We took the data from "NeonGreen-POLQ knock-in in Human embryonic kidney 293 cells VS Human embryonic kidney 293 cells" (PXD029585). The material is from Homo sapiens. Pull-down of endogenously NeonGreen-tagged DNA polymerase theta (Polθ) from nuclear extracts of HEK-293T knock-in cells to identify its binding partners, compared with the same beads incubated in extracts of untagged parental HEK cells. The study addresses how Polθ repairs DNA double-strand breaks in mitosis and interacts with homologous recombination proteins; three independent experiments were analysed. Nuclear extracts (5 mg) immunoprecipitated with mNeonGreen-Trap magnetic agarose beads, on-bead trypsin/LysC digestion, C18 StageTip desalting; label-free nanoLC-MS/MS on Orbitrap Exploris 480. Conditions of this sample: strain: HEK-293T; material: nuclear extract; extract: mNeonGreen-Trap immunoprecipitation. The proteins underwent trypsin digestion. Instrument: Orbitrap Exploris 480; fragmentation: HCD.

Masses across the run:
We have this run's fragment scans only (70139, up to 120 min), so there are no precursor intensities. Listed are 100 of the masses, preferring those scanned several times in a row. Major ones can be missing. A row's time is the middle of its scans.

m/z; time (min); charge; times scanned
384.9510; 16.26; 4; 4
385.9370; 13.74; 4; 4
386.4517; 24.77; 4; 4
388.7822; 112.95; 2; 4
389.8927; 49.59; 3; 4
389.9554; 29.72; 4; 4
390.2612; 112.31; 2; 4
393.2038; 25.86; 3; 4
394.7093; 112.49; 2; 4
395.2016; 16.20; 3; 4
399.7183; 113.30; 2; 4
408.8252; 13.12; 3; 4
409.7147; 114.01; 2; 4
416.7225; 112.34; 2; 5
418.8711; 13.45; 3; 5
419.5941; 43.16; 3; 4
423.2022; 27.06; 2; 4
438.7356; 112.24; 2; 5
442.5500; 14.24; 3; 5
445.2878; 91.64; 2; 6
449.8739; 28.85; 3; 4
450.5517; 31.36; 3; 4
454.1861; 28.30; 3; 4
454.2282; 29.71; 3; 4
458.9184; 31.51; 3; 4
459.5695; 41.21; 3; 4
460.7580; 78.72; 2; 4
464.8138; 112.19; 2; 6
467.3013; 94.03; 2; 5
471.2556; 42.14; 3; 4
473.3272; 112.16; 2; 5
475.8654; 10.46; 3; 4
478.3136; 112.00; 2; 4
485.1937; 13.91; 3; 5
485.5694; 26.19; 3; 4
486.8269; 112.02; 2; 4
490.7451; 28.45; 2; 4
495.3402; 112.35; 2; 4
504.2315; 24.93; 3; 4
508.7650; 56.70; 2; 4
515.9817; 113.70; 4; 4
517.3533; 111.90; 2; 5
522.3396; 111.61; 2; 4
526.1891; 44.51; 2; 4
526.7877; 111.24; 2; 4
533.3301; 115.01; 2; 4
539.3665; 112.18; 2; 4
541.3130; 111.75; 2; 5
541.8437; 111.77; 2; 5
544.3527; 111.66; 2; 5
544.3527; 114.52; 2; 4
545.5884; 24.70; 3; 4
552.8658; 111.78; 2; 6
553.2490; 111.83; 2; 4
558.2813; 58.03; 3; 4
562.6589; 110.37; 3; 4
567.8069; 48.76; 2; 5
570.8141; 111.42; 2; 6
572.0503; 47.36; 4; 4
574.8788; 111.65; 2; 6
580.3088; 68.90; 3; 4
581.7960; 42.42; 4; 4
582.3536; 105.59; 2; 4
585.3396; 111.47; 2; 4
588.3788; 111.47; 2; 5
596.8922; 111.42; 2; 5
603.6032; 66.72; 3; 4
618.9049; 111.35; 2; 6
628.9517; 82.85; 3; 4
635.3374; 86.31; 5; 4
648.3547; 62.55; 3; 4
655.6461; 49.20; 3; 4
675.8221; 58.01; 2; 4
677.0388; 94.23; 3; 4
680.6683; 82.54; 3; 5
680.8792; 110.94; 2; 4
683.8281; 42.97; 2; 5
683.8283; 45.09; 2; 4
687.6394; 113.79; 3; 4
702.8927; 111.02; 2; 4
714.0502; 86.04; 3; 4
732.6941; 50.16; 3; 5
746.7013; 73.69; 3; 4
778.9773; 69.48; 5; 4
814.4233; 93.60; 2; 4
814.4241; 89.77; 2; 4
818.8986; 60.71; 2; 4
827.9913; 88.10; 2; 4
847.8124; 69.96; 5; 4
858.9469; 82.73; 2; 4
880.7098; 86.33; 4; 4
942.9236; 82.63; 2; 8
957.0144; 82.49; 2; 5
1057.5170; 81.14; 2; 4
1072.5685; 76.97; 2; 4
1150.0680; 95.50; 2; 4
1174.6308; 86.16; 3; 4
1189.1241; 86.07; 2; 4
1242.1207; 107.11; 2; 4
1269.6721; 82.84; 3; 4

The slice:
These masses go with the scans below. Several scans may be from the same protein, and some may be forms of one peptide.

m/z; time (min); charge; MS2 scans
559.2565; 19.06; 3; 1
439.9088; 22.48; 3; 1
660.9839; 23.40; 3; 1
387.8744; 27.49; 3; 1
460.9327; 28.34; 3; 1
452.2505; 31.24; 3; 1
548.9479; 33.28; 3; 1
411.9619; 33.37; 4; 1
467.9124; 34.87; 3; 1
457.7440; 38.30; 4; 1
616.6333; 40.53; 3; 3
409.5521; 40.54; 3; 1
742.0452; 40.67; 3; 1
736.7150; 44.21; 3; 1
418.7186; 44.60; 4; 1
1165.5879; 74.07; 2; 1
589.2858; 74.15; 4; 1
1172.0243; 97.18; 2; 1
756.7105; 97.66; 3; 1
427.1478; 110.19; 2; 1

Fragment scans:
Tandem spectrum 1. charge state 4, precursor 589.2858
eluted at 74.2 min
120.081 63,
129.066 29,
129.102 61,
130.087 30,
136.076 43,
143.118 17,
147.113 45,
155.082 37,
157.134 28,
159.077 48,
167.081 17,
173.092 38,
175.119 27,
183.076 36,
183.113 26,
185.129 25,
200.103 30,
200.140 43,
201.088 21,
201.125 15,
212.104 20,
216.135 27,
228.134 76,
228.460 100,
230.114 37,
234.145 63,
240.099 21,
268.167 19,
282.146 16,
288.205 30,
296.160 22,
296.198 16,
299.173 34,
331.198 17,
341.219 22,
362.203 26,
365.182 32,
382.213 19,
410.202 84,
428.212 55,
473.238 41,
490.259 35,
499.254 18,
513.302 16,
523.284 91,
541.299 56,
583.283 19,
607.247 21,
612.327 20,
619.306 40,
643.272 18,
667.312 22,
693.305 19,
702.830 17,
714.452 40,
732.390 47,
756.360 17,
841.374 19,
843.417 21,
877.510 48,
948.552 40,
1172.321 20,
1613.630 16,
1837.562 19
Likeliest peptide: EALNLAQMQEQTLQLEQQSK + an aluminium ion in place of three protons (+23.958 Da) (site open)
Probability correct: 90%
Fragment ions:
129.102 → y1-H2O
130.087 → y1-NH3
147.113 → y1
173.092 → a2
183.076 → b2-H2O
201.088 → b2
216.135 → y2-H2O
234.145 → y2
296.160 → b3-H2O
299.173 → internal ALN
341.219 → internal LNL
362.203 → y3
410.202 → b4-H2O
428.212 → b4
473.238 → y4-NH3
490.259 → y4
499.254 → y8^2+
513.302 → a5
523.284 → b5-H2O
541.299 → b5
612.327 → b6
643.272 → y5
756.360 → y6

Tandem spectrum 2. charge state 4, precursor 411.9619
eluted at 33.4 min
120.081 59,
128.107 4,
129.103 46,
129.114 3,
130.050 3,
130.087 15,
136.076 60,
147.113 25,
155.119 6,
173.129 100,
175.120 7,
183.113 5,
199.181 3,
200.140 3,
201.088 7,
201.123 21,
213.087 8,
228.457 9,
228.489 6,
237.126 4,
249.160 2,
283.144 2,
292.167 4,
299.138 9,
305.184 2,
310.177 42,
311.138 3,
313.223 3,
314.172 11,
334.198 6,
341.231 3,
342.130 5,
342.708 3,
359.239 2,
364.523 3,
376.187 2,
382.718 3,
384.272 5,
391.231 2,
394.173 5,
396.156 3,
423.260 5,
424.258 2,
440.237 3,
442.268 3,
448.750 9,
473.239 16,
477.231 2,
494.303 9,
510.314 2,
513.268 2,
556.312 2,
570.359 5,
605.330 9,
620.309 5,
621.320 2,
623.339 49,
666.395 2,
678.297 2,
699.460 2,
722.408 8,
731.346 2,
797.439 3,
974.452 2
Likeliest peptide: KALEKNPDEFYYK
Probability correct: 99%
Fragment ions:
120.081 → Imm-F
129.103 → y1-H2O
130.087 → y1-NH3
136.076 → Imm-Y
147.113 → y1
183.113 → b2-NH3
200.140 → b2
213.087 → internal PD
237.126 → y3^2+
283.144 → internal FY-CO
292.167 → y2-H2O
310.177 → y2
311.138 → internal FY
313.223 → b3
314.172 → internal ALE
334.198 → b6-NH3^2+
342.130 → internal PDE
342.708 → b6^2+
382.718 → b7-NH3^2+
391.231 → b7^2+
424.258 → b4-H2O
440.237 → b8-NH3^2+
442.268 → b4
448.750 → b8^2+
473.239 → y3
513.268 → b9^2+
570.359 → b5
620.309 → y4
666.395 → b6-H2O
731.346 → y5-H2O

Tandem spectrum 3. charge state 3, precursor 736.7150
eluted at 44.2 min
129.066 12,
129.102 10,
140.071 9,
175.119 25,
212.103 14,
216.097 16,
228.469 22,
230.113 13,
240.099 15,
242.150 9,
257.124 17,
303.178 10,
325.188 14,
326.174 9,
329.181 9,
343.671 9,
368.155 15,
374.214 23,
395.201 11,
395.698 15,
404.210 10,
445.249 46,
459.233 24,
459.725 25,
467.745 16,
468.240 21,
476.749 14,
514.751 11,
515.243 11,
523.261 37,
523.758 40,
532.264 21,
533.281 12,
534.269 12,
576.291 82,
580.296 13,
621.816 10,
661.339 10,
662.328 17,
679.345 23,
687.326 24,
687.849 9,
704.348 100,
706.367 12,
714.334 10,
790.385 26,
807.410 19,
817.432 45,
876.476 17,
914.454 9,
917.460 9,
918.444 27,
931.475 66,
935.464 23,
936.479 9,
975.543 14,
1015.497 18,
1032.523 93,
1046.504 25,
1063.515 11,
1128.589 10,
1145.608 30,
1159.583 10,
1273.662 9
Likeliest peptide: QTIAHQQQQLTNLQMAAQR
Probability correct: 99%
Fragment ions:
175.119 → y1
212.103 → b2-H2O
216.097 → internal TN
230.113 → b2
242.150 → internal QL
257.124 → internal QQ
303.178 → y2
325.188 → b3-H2O
326.174 → b3-NH3
329.181 → internal LTN
374.214 → y3
395.201 → b7-H2O^2+
395.698 → b7-NH3^2+
404.210 → b7^2+
445.249 → y4
459.233 → b8-H2O^2+
459.725 → b8-NH3^2+
468.240 → b8^2+
523.261 → b9-H2O^2+
523.758 → b9-NH3^2+
532.264 → b9^2+
533.281 → b5-H2O
534.269 → b5-NH3
576.291 → y5
580.296 → b10-NH3^2+
661.339 → b6-H2O
662.328 → b6-NH3
679.345 → b6
687.326 → y6-NH3
687.849 → b12-NH3^2+
704.348 → y6
790.385 → b7-NH3
807.410 → b7
817.432 → y7
914.454 → y8-NH3
917.460 → b8-H2O
918.444 → b8-NH3
931.475 → y8
935.464 → b8
1015.497 → y9-NH3
1032.523 → y9
1046.504 → b9-NH3
1063.515 → b9
1128.589 → y10-NH3
1145.608 → y10
1159.583 → b10-NH3
1273.662 → y11

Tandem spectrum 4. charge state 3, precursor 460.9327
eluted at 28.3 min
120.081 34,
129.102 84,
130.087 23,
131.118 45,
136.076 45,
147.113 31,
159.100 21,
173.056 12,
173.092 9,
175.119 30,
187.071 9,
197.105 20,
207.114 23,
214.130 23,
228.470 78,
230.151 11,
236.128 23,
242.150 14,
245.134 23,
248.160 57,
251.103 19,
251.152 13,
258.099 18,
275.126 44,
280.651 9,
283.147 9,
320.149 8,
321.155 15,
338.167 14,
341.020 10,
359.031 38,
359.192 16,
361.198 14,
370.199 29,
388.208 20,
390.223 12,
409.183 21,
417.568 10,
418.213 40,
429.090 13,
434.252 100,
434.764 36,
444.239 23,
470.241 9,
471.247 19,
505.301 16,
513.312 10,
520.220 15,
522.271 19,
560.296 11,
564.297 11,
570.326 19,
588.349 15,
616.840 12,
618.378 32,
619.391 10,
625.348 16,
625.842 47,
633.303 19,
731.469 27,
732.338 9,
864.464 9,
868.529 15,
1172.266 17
Likeliest peptide: LQDGVHIIKETK
Probability correct: 99%
Fragment ions:
129.102 → y1-H2O
130.087 → y1-NH3
147.113 → y1
230.151 → y2-H2O
242.150 → b2
248.160 → y2
359.192 → y3-H2O
409.183 → internal DGVH
434.764 → y7^2+
505.301 → y4
570.326 → y10^2+
618.378 → y5
625.348 → y11-H2O^2+
625.842 → y11-NH3^2+
633.303 → b6-NH3
731.469 → y6
868.529 → y7

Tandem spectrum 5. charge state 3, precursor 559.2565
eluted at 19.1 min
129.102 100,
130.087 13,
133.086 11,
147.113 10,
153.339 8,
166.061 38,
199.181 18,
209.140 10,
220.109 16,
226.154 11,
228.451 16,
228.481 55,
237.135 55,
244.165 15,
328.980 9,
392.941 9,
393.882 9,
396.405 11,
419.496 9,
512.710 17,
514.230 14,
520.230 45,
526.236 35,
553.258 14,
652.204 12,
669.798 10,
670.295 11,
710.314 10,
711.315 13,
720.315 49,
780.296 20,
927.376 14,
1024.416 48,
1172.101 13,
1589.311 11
Likeliest peptide: VHTGEKPFSCPECNK
Probability correct: 90%
Fragment ions:
129.102 → y1-H2O
130.087 → y1-NH3
147.113 → y1
209.140 → a2
237.135 → b2
512.710 → y9^2+
526.236 → y14^3+
553.258 → precursor-H2O^3+
669.798 → y12^2+
670.295 → y12^2+ isotope
711.315 → y13-H2O^2+
720.315 → y13^2+
780.296 → y7
927.376 → y8
1024.416 → y9

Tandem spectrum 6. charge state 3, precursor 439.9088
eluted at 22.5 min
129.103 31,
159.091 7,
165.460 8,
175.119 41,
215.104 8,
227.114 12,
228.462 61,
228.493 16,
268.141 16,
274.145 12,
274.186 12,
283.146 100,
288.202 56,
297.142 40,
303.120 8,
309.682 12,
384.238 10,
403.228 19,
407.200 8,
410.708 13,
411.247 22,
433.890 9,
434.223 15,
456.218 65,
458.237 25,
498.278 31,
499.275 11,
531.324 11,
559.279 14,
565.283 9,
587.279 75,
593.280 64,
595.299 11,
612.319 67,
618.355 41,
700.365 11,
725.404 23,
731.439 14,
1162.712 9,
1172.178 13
Likeliest peptide: RATEEISKDLR
Probability correct: 99%
Fragment ions:
175.119 → y1
288.202 → y2
309.682 → y5^2+
403.228 → y3
458.237 → b4
531.324 → y4
559.279 → a5
587.279 → b5
618.355 → y5
700.365 → b6
731.439 → y6

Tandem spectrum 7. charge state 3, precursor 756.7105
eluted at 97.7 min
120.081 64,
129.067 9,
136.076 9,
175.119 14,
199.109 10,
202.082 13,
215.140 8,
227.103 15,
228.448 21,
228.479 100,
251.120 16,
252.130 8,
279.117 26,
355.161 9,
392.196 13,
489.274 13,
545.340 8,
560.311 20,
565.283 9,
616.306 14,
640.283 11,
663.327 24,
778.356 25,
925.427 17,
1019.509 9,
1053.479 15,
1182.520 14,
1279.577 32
Likeliest peptide: FMLVLASNLPEQFDCAINSR
Probability correct: 99%
Fragment ions:
120.081 → Imm-F
175.119 → y1
199.109 → internal PE-CO
202.082 → internal SN
227.103 → internal PE
251.120 → a2
279.117 → b2
355.161 → internal PEQ
392.196 → b3
489.274 → y4
560.311 → y5
640.283 → y11^2+
663.327 → y6
778.356 → y7
925.427 → y8
1053.479 → y9
1182.520 → y10
1279.577 → y11

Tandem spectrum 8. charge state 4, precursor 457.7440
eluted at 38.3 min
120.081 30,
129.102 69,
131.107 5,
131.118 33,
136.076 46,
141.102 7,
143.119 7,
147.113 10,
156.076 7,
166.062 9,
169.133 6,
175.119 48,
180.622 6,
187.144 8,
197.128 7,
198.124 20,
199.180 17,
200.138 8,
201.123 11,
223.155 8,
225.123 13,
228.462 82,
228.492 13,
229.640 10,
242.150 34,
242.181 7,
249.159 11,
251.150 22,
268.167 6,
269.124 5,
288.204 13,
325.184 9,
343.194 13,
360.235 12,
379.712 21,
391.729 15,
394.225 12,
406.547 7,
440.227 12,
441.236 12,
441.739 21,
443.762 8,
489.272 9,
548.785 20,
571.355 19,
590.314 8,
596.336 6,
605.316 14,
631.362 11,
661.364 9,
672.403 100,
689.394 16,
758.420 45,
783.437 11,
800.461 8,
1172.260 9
Likeliest peptide: LHFDNCVLKPATEGKR
Probability correct: 99%
Fragment ions:
120.081 → Imm-F
175.119 → y1
180.622 → y3^2+
223.155 → a2
251.150 → b2
360.235 → y3
379.712 → y7^2+
443.762 → y8^2+
489.272 → y4
590.314 → y5
661.364 → y6
758.420 → y7

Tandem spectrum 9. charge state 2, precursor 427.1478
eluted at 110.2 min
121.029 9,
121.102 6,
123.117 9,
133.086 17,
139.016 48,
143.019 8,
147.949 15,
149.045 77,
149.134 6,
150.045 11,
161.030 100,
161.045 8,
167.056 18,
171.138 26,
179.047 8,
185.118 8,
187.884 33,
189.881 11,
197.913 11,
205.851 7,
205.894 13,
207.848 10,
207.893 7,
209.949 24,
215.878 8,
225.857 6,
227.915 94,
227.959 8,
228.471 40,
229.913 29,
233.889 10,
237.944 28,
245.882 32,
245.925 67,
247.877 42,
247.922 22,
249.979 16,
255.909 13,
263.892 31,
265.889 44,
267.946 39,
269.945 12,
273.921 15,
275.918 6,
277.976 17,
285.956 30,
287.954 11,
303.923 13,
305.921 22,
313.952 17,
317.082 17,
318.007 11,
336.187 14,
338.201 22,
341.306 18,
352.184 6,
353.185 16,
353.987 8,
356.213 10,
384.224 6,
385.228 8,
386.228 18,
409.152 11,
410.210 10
Likeliest peptide: no confident match

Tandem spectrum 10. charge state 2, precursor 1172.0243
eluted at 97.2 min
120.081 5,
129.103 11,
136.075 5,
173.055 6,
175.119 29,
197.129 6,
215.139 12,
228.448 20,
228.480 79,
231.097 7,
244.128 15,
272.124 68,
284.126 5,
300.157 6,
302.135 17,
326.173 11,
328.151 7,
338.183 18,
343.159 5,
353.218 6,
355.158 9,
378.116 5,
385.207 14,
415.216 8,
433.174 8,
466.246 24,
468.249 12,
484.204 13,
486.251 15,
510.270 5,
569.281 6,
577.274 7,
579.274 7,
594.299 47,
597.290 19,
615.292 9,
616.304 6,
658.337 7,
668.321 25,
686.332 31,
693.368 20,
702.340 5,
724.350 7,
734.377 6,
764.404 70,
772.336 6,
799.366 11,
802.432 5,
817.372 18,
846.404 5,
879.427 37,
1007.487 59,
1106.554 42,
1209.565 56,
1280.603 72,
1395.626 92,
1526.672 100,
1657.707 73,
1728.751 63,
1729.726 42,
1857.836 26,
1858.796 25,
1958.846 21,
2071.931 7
Likeliest peptide: DGVLTEAMMDACVQDAVQQYR
Probability correct: 99%
Fragment ions:
136.075 → Imm-Y
173.055 → b2
175.119 → y1
197.129 → internal LT-H2O
215.139 → internal LT
231.097 → internal TE
244.128 → a3
272.124 → b3
284.126 → internal TEA-H2O
302.135 → internal TEA
338.183 → y2
343.159 → internal VQD
378.116 → internal MMD
385.207 → b4
415.216 → internal LTEA
433.174 → internal TEAM
466.246 → y3
468.249 → b5-H2O
486.251 → b5
577.274 → y4-NH3
594.299 → y4
597.290 → b6-H2O
615.292 → b6
658.337 → a7
668.321 → b7-H2O
686.332 → b7
693.368 → y5
764.404 → y6
799.366 → b8-H2O
817.372 → b8
879.427 → y7
1007.487 → y8
1106.554 → y9
1209.565 → y10
1280.603 → y11
1395.626 → y12
1526.672 → y13
1657.707 → y14
1728.751 → y15
1958.846 → y17
2071.931 → y18

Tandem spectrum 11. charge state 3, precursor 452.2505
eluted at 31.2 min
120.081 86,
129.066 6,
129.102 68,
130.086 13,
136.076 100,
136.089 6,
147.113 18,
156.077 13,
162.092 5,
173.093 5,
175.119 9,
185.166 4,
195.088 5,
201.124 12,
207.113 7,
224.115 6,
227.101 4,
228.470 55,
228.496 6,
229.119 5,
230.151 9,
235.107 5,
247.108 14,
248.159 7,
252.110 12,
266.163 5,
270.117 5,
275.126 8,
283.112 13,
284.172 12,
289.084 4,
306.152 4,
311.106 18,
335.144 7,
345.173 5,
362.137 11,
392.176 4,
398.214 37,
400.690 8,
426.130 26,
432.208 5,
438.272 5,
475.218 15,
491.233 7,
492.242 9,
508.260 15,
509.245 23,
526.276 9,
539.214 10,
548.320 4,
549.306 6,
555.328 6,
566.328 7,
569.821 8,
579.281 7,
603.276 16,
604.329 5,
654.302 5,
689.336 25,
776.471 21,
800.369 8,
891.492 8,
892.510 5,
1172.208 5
Likeliest peptide: FSTKDPLQYKK
Probability correct: 99%
Fragment ions:
120.081 → Imm-F
129.102 → y1-H2O
130.086 → y1-NH3
136.076 → Imm-Y
147.113 → y1
207.113 → a2
224.115 → b4-NH3^2+
235.107 → b2
432.208 → internal STKD
438.272 → y3
548.320 → y4-H2O
549.306 → y4-NH3
566.328 → y4
579.281 → b5
604.329 → y10^2+
776.471 → y6
891.492 → y7
Probable co-eluting peptide: M[Oxidation]YDLQYQGGHK, 3+, precursor 452.54. Ions: y2 284.172, b2 311.106, y4 398.214, b3 426.130, y5 526.276, b4 539.214, y6 689.336

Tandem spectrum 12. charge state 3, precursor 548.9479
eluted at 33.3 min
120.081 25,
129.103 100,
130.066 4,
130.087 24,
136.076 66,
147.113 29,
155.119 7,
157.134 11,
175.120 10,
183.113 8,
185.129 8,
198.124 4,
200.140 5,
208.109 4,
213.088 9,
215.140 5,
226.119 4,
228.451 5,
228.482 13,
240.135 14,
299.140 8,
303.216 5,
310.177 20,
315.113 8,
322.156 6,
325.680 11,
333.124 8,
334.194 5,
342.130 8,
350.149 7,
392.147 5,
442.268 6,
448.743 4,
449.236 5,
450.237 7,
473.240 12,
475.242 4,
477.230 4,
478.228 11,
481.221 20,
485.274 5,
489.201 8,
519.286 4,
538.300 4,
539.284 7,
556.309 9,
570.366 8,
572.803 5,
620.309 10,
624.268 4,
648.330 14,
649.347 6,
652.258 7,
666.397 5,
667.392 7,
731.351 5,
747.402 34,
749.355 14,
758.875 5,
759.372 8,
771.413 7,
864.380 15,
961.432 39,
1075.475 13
The same neutral mass as scan 2, in a different charge state and at about the same time. Recurring here: that scan's b2, b4, b5, b8^2+, y1, y2, y3 and y4.
Likeliest peptide: KALEKNPDEFYYK
Probability correct: 99%
Fragment ions:
120.081 → Imm-F
129.103 → y1-H2O
130.087 → y1-NH3
136.076 → Imm-Y
147.113 → y1
157.134 → internal AL-CO
183.113 → b2-NH3
185.129 → internal AL
200.140 → b2
213.088 → internal PD
310.177 → y2
334.194 → b6-NH3^2+
342.130 → internal PDE
392.147 → internal DEF
442.268 → b4
448.743 → b8^2+
473.240 → y3
481.221 → y7^2+
485.274 → internal LEKN
489.201 → internal PDEF
570.366 → b5
620.309 → y4
666.397 → b6-H2O
731.351 → y5-H2O
749.355 → y5
758.875 → y12^2+
759.372 → y12^2+ isotope
864.380 → y6
961.432 → y7
1075.475 → y8

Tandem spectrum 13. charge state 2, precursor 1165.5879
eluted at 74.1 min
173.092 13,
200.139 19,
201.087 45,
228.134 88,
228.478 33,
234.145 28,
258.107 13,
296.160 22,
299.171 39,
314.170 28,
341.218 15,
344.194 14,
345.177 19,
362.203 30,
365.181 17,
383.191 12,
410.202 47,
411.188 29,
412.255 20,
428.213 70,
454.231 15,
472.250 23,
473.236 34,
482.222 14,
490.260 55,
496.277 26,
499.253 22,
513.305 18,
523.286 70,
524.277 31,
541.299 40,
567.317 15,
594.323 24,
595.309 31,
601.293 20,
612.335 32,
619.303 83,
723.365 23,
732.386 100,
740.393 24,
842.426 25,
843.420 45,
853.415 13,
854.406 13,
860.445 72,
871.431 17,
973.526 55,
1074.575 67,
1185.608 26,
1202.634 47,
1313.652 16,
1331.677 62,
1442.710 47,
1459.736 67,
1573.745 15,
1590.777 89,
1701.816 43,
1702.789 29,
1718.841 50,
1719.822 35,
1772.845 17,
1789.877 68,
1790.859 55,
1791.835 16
Compared with scan 1, the neutral mass is about 23.95 Da lighter. Shared peaks include scan 1's b2, b4, b5, b6, y2, y3 and y4.
Likeliest peptide: EALNLAQMQEQTLQLEQQSK
Probability correct: 99%
Fragment ions:
173.092 → a2
200.139 → internal LN-CO
201.087 → b2
228.134 → internal LN
234.145 → y2
258.107 → internal QE
296.160 → b3-H2O
299.171 → internal ALN
314.170 → b3
341.218 → internal LNL
344.194 → y3-H2O
345.177 → y3-NH3
362.203 → y3
410.202 → b4-H2O
411.188 → b4-NH3
412.255 → internal ALNL
428.213 → b4
472.250 → y4-H2O
473.236 → y4-NH3
490.260 → y4
499.253 → internal QLEQ
513.305 → a5
523.286 → b5-H2O
541.299 → b5
594.323 → b6-H2O
595.309 → b6-NH3
601.293 → y5-H2O
612.335 → b6
619.303 → y5
723.365 → b7-NH3
732.386 → y6
740.393 → b7
843.420 → y7-NH3
853.415 → b8-H2O
854.406 → b8-NH3
860.445 → y7
871.431 → b8
973.526 → y8
1074.575 → y9
1185.608 → y10-NH3
1202.634 → y10
1331.677 → y11
1442.710 → y12-NH3
1459.736 → y12
1573.745 → y13-NH3
1590.777 → y13
1701.816 → y14-NH3
1718.841 → y14
1772.845 → y15-NH3
1789.877 → y15

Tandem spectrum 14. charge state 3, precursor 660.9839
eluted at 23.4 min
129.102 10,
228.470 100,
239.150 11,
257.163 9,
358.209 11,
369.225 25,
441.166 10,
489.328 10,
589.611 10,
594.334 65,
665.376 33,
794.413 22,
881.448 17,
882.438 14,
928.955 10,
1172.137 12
Likeliest peptide: QKTPGNGDGGSTSEAPQPPR
Probability correct: 90%
Fragment ions:
239.150 → b2-H2O
257.163 → b2
358.209 → b3
369.225 → y3
594.334 → y5
665.376 → y6
794.413 → y7
881.448 → y8

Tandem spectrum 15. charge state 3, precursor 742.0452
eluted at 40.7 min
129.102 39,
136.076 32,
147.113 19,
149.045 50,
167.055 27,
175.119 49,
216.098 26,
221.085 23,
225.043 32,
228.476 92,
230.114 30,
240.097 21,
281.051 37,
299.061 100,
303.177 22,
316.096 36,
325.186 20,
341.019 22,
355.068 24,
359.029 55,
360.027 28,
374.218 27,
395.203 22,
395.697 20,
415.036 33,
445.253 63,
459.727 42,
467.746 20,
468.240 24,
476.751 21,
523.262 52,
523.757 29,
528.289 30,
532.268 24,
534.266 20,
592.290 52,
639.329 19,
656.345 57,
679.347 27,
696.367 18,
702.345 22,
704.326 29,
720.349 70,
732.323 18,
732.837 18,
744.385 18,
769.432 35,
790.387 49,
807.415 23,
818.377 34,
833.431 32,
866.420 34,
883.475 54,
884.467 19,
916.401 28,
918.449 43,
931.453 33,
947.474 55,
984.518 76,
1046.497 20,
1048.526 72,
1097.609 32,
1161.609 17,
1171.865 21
Relative to scan 3, this peptide measures about 15.99 Da heavier. Shared peaks include that scan's b6, b7, b8^2+, b9^2+, y1, y2, y3 and y4. Moved by the same mass: scan 3's y5 to 592.290, y6 to 720.349, y7 to 833.431, y8 to 947.474, y9 to 1048.526.
Likeliest peptide: QTIAHQQQQLTNLQM[Oxidation]AAQR
Probability correct: 99%
Fragment ions:
175.119 → y1
216.098 → internal TN
230.114 → b2
303.177 → y2
325.186 → b3-H2O
374.218 → y3
395.203 → b7-H2O^2+
395.697 → b7-NH3^2+
445.253 → y4
459.727 → b8-NH3^2+
468.240 → b8^2+
523.262 → b9-H2O^2+
523.757 → b9-NH3^2+
528.289 → y5-CH4SO
532.268 → b9^2+
534.266 → b5-NH3
592.290 → y5
639.329 → b11^2+
656.345 → y6-CH4SO
679.347 → b6
720.349 → y6
744.385 → b13-NH3^2+
769.432 → y7-CH4SO
790.387 → b7-NH3
807.415 → b7
833.431 → y7
883.475 → y8-CH4SO
918.449 → b8-NH3
947.474 → y8
1046.497 → b9-NH3
1048.526 → y9
1097.609 → y10-CH4SO
1161.609 → y10

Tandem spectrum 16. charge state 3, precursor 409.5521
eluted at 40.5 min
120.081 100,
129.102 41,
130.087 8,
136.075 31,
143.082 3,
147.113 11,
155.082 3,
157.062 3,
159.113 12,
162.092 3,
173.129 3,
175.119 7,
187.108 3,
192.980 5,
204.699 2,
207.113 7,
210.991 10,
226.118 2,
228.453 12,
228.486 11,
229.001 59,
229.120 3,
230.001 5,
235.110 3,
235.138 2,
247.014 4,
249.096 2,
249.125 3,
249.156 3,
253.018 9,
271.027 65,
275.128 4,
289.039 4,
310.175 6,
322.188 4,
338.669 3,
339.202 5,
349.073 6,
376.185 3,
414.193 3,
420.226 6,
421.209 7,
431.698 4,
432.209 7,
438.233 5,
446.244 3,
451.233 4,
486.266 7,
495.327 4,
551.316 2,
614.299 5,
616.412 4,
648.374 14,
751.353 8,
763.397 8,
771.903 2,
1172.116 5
Compared with scan 11, this peptide measures about 128.10 Da lighter. Shared peaks include scan 11's b2 and y1. Moved by the same mass: scan 11's y3 to 310.175 (y2 here), y4 to 438.233 (y3 here), y6 to 648.374 (y5 here), y7 to 763.397 (y6 here).
Likeliest peptide: FSTKDPLQYK
Probability correct: 99%
Fragment ions:
120.081 → Imm-F
129.102 → y1-H2O
130.087 → y1-NH3
136.075 → Imm-Y
147.113 → y1
207.113 → a2
235.110 → b2
310.175 → y2
338.669 → b6^2+
339.202 → internal PLQ
420.226 → y3-H2O
421.209 → y3-NH3
432.209 → internal STKD
438.233 → y3
446.244 → y7^2+
551.316 → y4
648.374 → y5
763.397 → y6

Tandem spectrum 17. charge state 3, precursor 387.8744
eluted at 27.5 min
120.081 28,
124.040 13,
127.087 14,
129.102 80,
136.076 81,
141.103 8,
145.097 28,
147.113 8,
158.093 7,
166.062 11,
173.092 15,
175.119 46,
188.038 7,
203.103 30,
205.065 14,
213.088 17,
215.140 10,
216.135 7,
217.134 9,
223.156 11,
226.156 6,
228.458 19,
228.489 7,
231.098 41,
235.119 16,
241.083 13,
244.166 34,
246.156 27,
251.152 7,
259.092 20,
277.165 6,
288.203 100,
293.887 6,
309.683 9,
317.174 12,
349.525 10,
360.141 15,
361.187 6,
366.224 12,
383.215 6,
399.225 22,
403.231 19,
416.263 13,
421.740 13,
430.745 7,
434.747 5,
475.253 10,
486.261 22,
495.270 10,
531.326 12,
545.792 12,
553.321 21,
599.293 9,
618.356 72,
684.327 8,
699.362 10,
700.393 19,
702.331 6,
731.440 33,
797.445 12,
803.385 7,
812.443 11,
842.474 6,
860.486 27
Relative to scan 6, this peptide measures about 156.10 Da lighter. The peaks in common include scan 6's y1, y2, y3, y4, y5, y5^2+ and y6.
Likeliest peptide: ATEEISKDLR
Probability correct: 99%
Fragment ions:
145.097 → a2
158.093 → y1-NH3
173.092 → b2
175.119 → y1
288.203 → y2
309.683 → y5^2+
360.141 → internal TEE
366.224 → y6^2+
403.231 → y3
421.740 → y7-H2O^2+
430.745 → y7^2+
486.261 → y8-H2O^2+
495.270 → y8^2+
531.326 → y4
545.792 → y9^2+
618.356 → y5
731.440 → y6
842.474 → y7-H2O
860.486 → y7
Probable co-eluting peptide: YKAPFHQLR, 3+, precursor 387.22. Ions: y3 416.263, y4 553.321, y5 700.393, y6 797.445

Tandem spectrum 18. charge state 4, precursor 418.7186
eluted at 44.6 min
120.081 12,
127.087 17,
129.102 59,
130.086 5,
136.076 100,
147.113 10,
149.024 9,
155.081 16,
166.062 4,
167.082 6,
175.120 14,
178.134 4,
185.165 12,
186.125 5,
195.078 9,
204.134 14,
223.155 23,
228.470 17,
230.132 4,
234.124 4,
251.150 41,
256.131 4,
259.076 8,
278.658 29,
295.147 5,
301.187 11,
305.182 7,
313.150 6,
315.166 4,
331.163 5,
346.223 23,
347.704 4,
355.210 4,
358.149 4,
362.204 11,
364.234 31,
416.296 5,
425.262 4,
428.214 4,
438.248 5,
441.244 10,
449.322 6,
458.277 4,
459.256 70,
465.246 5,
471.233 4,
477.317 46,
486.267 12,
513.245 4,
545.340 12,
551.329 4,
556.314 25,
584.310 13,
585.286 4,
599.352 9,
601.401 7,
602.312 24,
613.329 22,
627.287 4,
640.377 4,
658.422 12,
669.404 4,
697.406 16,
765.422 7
Against scan 8, this peptide measures about 156.10 Da lighter. Shared peaks include that scan's b2. Shifted by that mass: that scan's y3 to 204.134 (y2 here), y7 to 602.312 (y6 here).
Likeliest peptide: LHFDNCVLKPATEGK
Probability correct: 99%
Fragment ions:
120.081 → Imm-F
129.102 → y1-H2O
130.086 → y1-NH3
147.113 → y1
186.125 → y2-H2O
204.134 → y2
223.155 → a2
251.150 → b2
315.166 → y3-H2O
513.245 → b4
585.286 → y6-NH3
602.312 → y6
627.287 → b5
Probable co-eluting peptide: HILLYGPPGTGK, 3+, precursor 418.24. Ions: y3 305.182, y4 362.204, b3 364.234, y5 459.256, b4 477.317, y7 613.329, b5 640.377, b6 697.406

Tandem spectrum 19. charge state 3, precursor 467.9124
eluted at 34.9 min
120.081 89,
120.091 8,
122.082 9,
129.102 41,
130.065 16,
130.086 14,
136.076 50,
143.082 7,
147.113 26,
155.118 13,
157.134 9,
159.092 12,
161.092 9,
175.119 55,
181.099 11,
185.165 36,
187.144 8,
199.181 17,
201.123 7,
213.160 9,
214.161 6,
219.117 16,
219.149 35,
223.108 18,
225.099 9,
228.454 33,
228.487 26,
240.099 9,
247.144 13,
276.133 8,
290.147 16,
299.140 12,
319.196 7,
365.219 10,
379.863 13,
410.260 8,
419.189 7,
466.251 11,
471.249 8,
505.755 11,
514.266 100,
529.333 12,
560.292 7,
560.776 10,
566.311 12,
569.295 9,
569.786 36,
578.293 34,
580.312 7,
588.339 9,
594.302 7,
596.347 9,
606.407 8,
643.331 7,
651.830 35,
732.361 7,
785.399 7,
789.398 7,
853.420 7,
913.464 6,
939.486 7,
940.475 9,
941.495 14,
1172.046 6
Likeliest peptide: VFQPQNLREDR
Probability correct: 99%
Fragment ions:
120.081 → Imm-F
175.119 → y1
219.149 → a2
247.144 → b2
276.133 → internal FQ
290.147 → y2
419.189 → y3
505.755 → y8-NH3^2+
514.266 → y8^2+
569.295 → y9-H2O^2+
569.786 → y9-NH3^2+
578.293 → y9^2+
651.830 → y10^2+
785.399 → y6-NH3
Probable co-eluting peptide: VIM[Oxidation]VTGDHPITAK, 3+, precursor 466.59. Ions: y1 147.113, b2 213.160, y3 319.196, y5 529.333, b7 732.361, y9 939.486

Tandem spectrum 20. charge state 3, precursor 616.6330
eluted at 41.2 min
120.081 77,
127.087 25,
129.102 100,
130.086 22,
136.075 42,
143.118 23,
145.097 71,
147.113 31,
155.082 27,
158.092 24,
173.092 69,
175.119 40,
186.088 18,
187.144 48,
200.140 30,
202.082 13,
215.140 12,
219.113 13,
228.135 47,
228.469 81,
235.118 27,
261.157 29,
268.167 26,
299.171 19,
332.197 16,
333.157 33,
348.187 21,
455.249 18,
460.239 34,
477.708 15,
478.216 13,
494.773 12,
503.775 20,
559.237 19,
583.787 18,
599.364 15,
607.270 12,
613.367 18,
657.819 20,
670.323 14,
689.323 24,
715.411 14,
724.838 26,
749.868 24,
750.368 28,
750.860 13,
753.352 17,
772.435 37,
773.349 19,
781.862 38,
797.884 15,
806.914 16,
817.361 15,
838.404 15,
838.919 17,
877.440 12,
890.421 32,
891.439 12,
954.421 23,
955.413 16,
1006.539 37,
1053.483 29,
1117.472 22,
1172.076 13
Likeliest peptide: ATLNAFLYHM[Oxidation]GQHSNK
Probability correct: 99%
Fragment ions:
120.081 → Imm-F
129.102 → y1-H2O
130.086 → y1-NH3
136.075 → Imm-Y
145.097 → a2
147.113 → y1
155.082 → b2-H2O
173.092 → b2
261.157 → y2
268.167 → b3-H2O
299.171 → internal LNA
332.197 → internal AFL
333.157 → internal NAF
348.187 → y3
477.708 → y8^2+
559.237 → y9^2+
607.270 → y10-NH3^2+
670.323 → y6
689.323 → y11^2+
724.838 → y12^2+
750.860 → b13^2+
773.349 → y13-NH3^2+
781.862 → y13^2+
817.361 → y7
838.404 → y14^2+
877.440 → b8-NH3
890.421 → y8-CH4SO
954.421 → y8
1053.483 → y9-CH4SO
1117.472 → y9

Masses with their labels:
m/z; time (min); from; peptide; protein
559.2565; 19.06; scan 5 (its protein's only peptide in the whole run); VHTGEKPFSCPECNK; ZNF425 (rests on one peptide)
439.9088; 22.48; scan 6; RATEEISKDLR; ATAD3B
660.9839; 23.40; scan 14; QKTPGNGDGGSTSEAPQPPR; MORF4L2
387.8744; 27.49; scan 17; ATEEISKDLR; ATAD3B
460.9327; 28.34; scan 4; LQDGVHIIKETK; UTP11
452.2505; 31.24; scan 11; FSTKDPLQYKK; ZNF518B
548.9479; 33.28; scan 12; KALEKNPDEFYYK; UTP11
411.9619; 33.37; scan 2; KALEKNPDEFYYK; UTP11
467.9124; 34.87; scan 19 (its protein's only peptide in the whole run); VFQPQNLREDR; PARS2 (rests on one peptide)
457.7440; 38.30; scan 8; LHFDNCVLKPATEGKR; ATAD3B
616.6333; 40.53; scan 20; ATLNAFLYHM[Oxidation]GQHSNK; ATAD3B
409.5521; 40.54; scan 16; FSTKDPLQYK; ZNF518B
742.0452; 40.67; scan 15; QTIAHQQQQLTNLQM[Oxidation]AAQR; a variant or close relative of PUF60
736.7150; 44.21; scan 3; QTIAHQQQQLTNLQMAAQR; a variant or close relative of PUF60
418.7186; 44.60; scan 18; LHFDNCVLKPATEGK; ATAD3B
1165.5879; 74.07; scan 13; EALNLAQMQEQTLQLEQQSK; ATAD3B
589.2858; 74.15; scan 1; EALNLAQMQEQTLQLEQQSK and an aluminium ion in place of three protons (+23.958 Da), position not fixed by the fragments; ATAD3B
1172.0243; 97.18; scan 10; DGVLTEAMMDACVQDAVQQYR; ATAD3B
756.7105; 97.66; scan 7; FMLVLASNLPEQFDCAINSR; ATAD3B
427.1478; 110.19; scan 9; unassigned; -

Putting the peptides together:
- Scans 1, 6, 7, 8, 10, 13, 17, 18 and 20: 8 peptides of ATPase family AAA domain-containing protein 3B (ATAD3B, Q5T9A4). These scans cover residues 73-92, 420-466, 487-502 and 546-566 of its 648 residues.
- Scans 2, 4 and 12: 2 peptides of Probable U3 small nucleolar RNA-associated protein 11 (UTP11, Q9Y3A2). These scans cover residues 57-69 and 75-86 of its 253 residues.
- Scans 11 and 16: 2 peptides of Zinc finger protein 518B (ZNF518B, Q9C0D4). These scans cover residues 142-152 of its 1074 residues.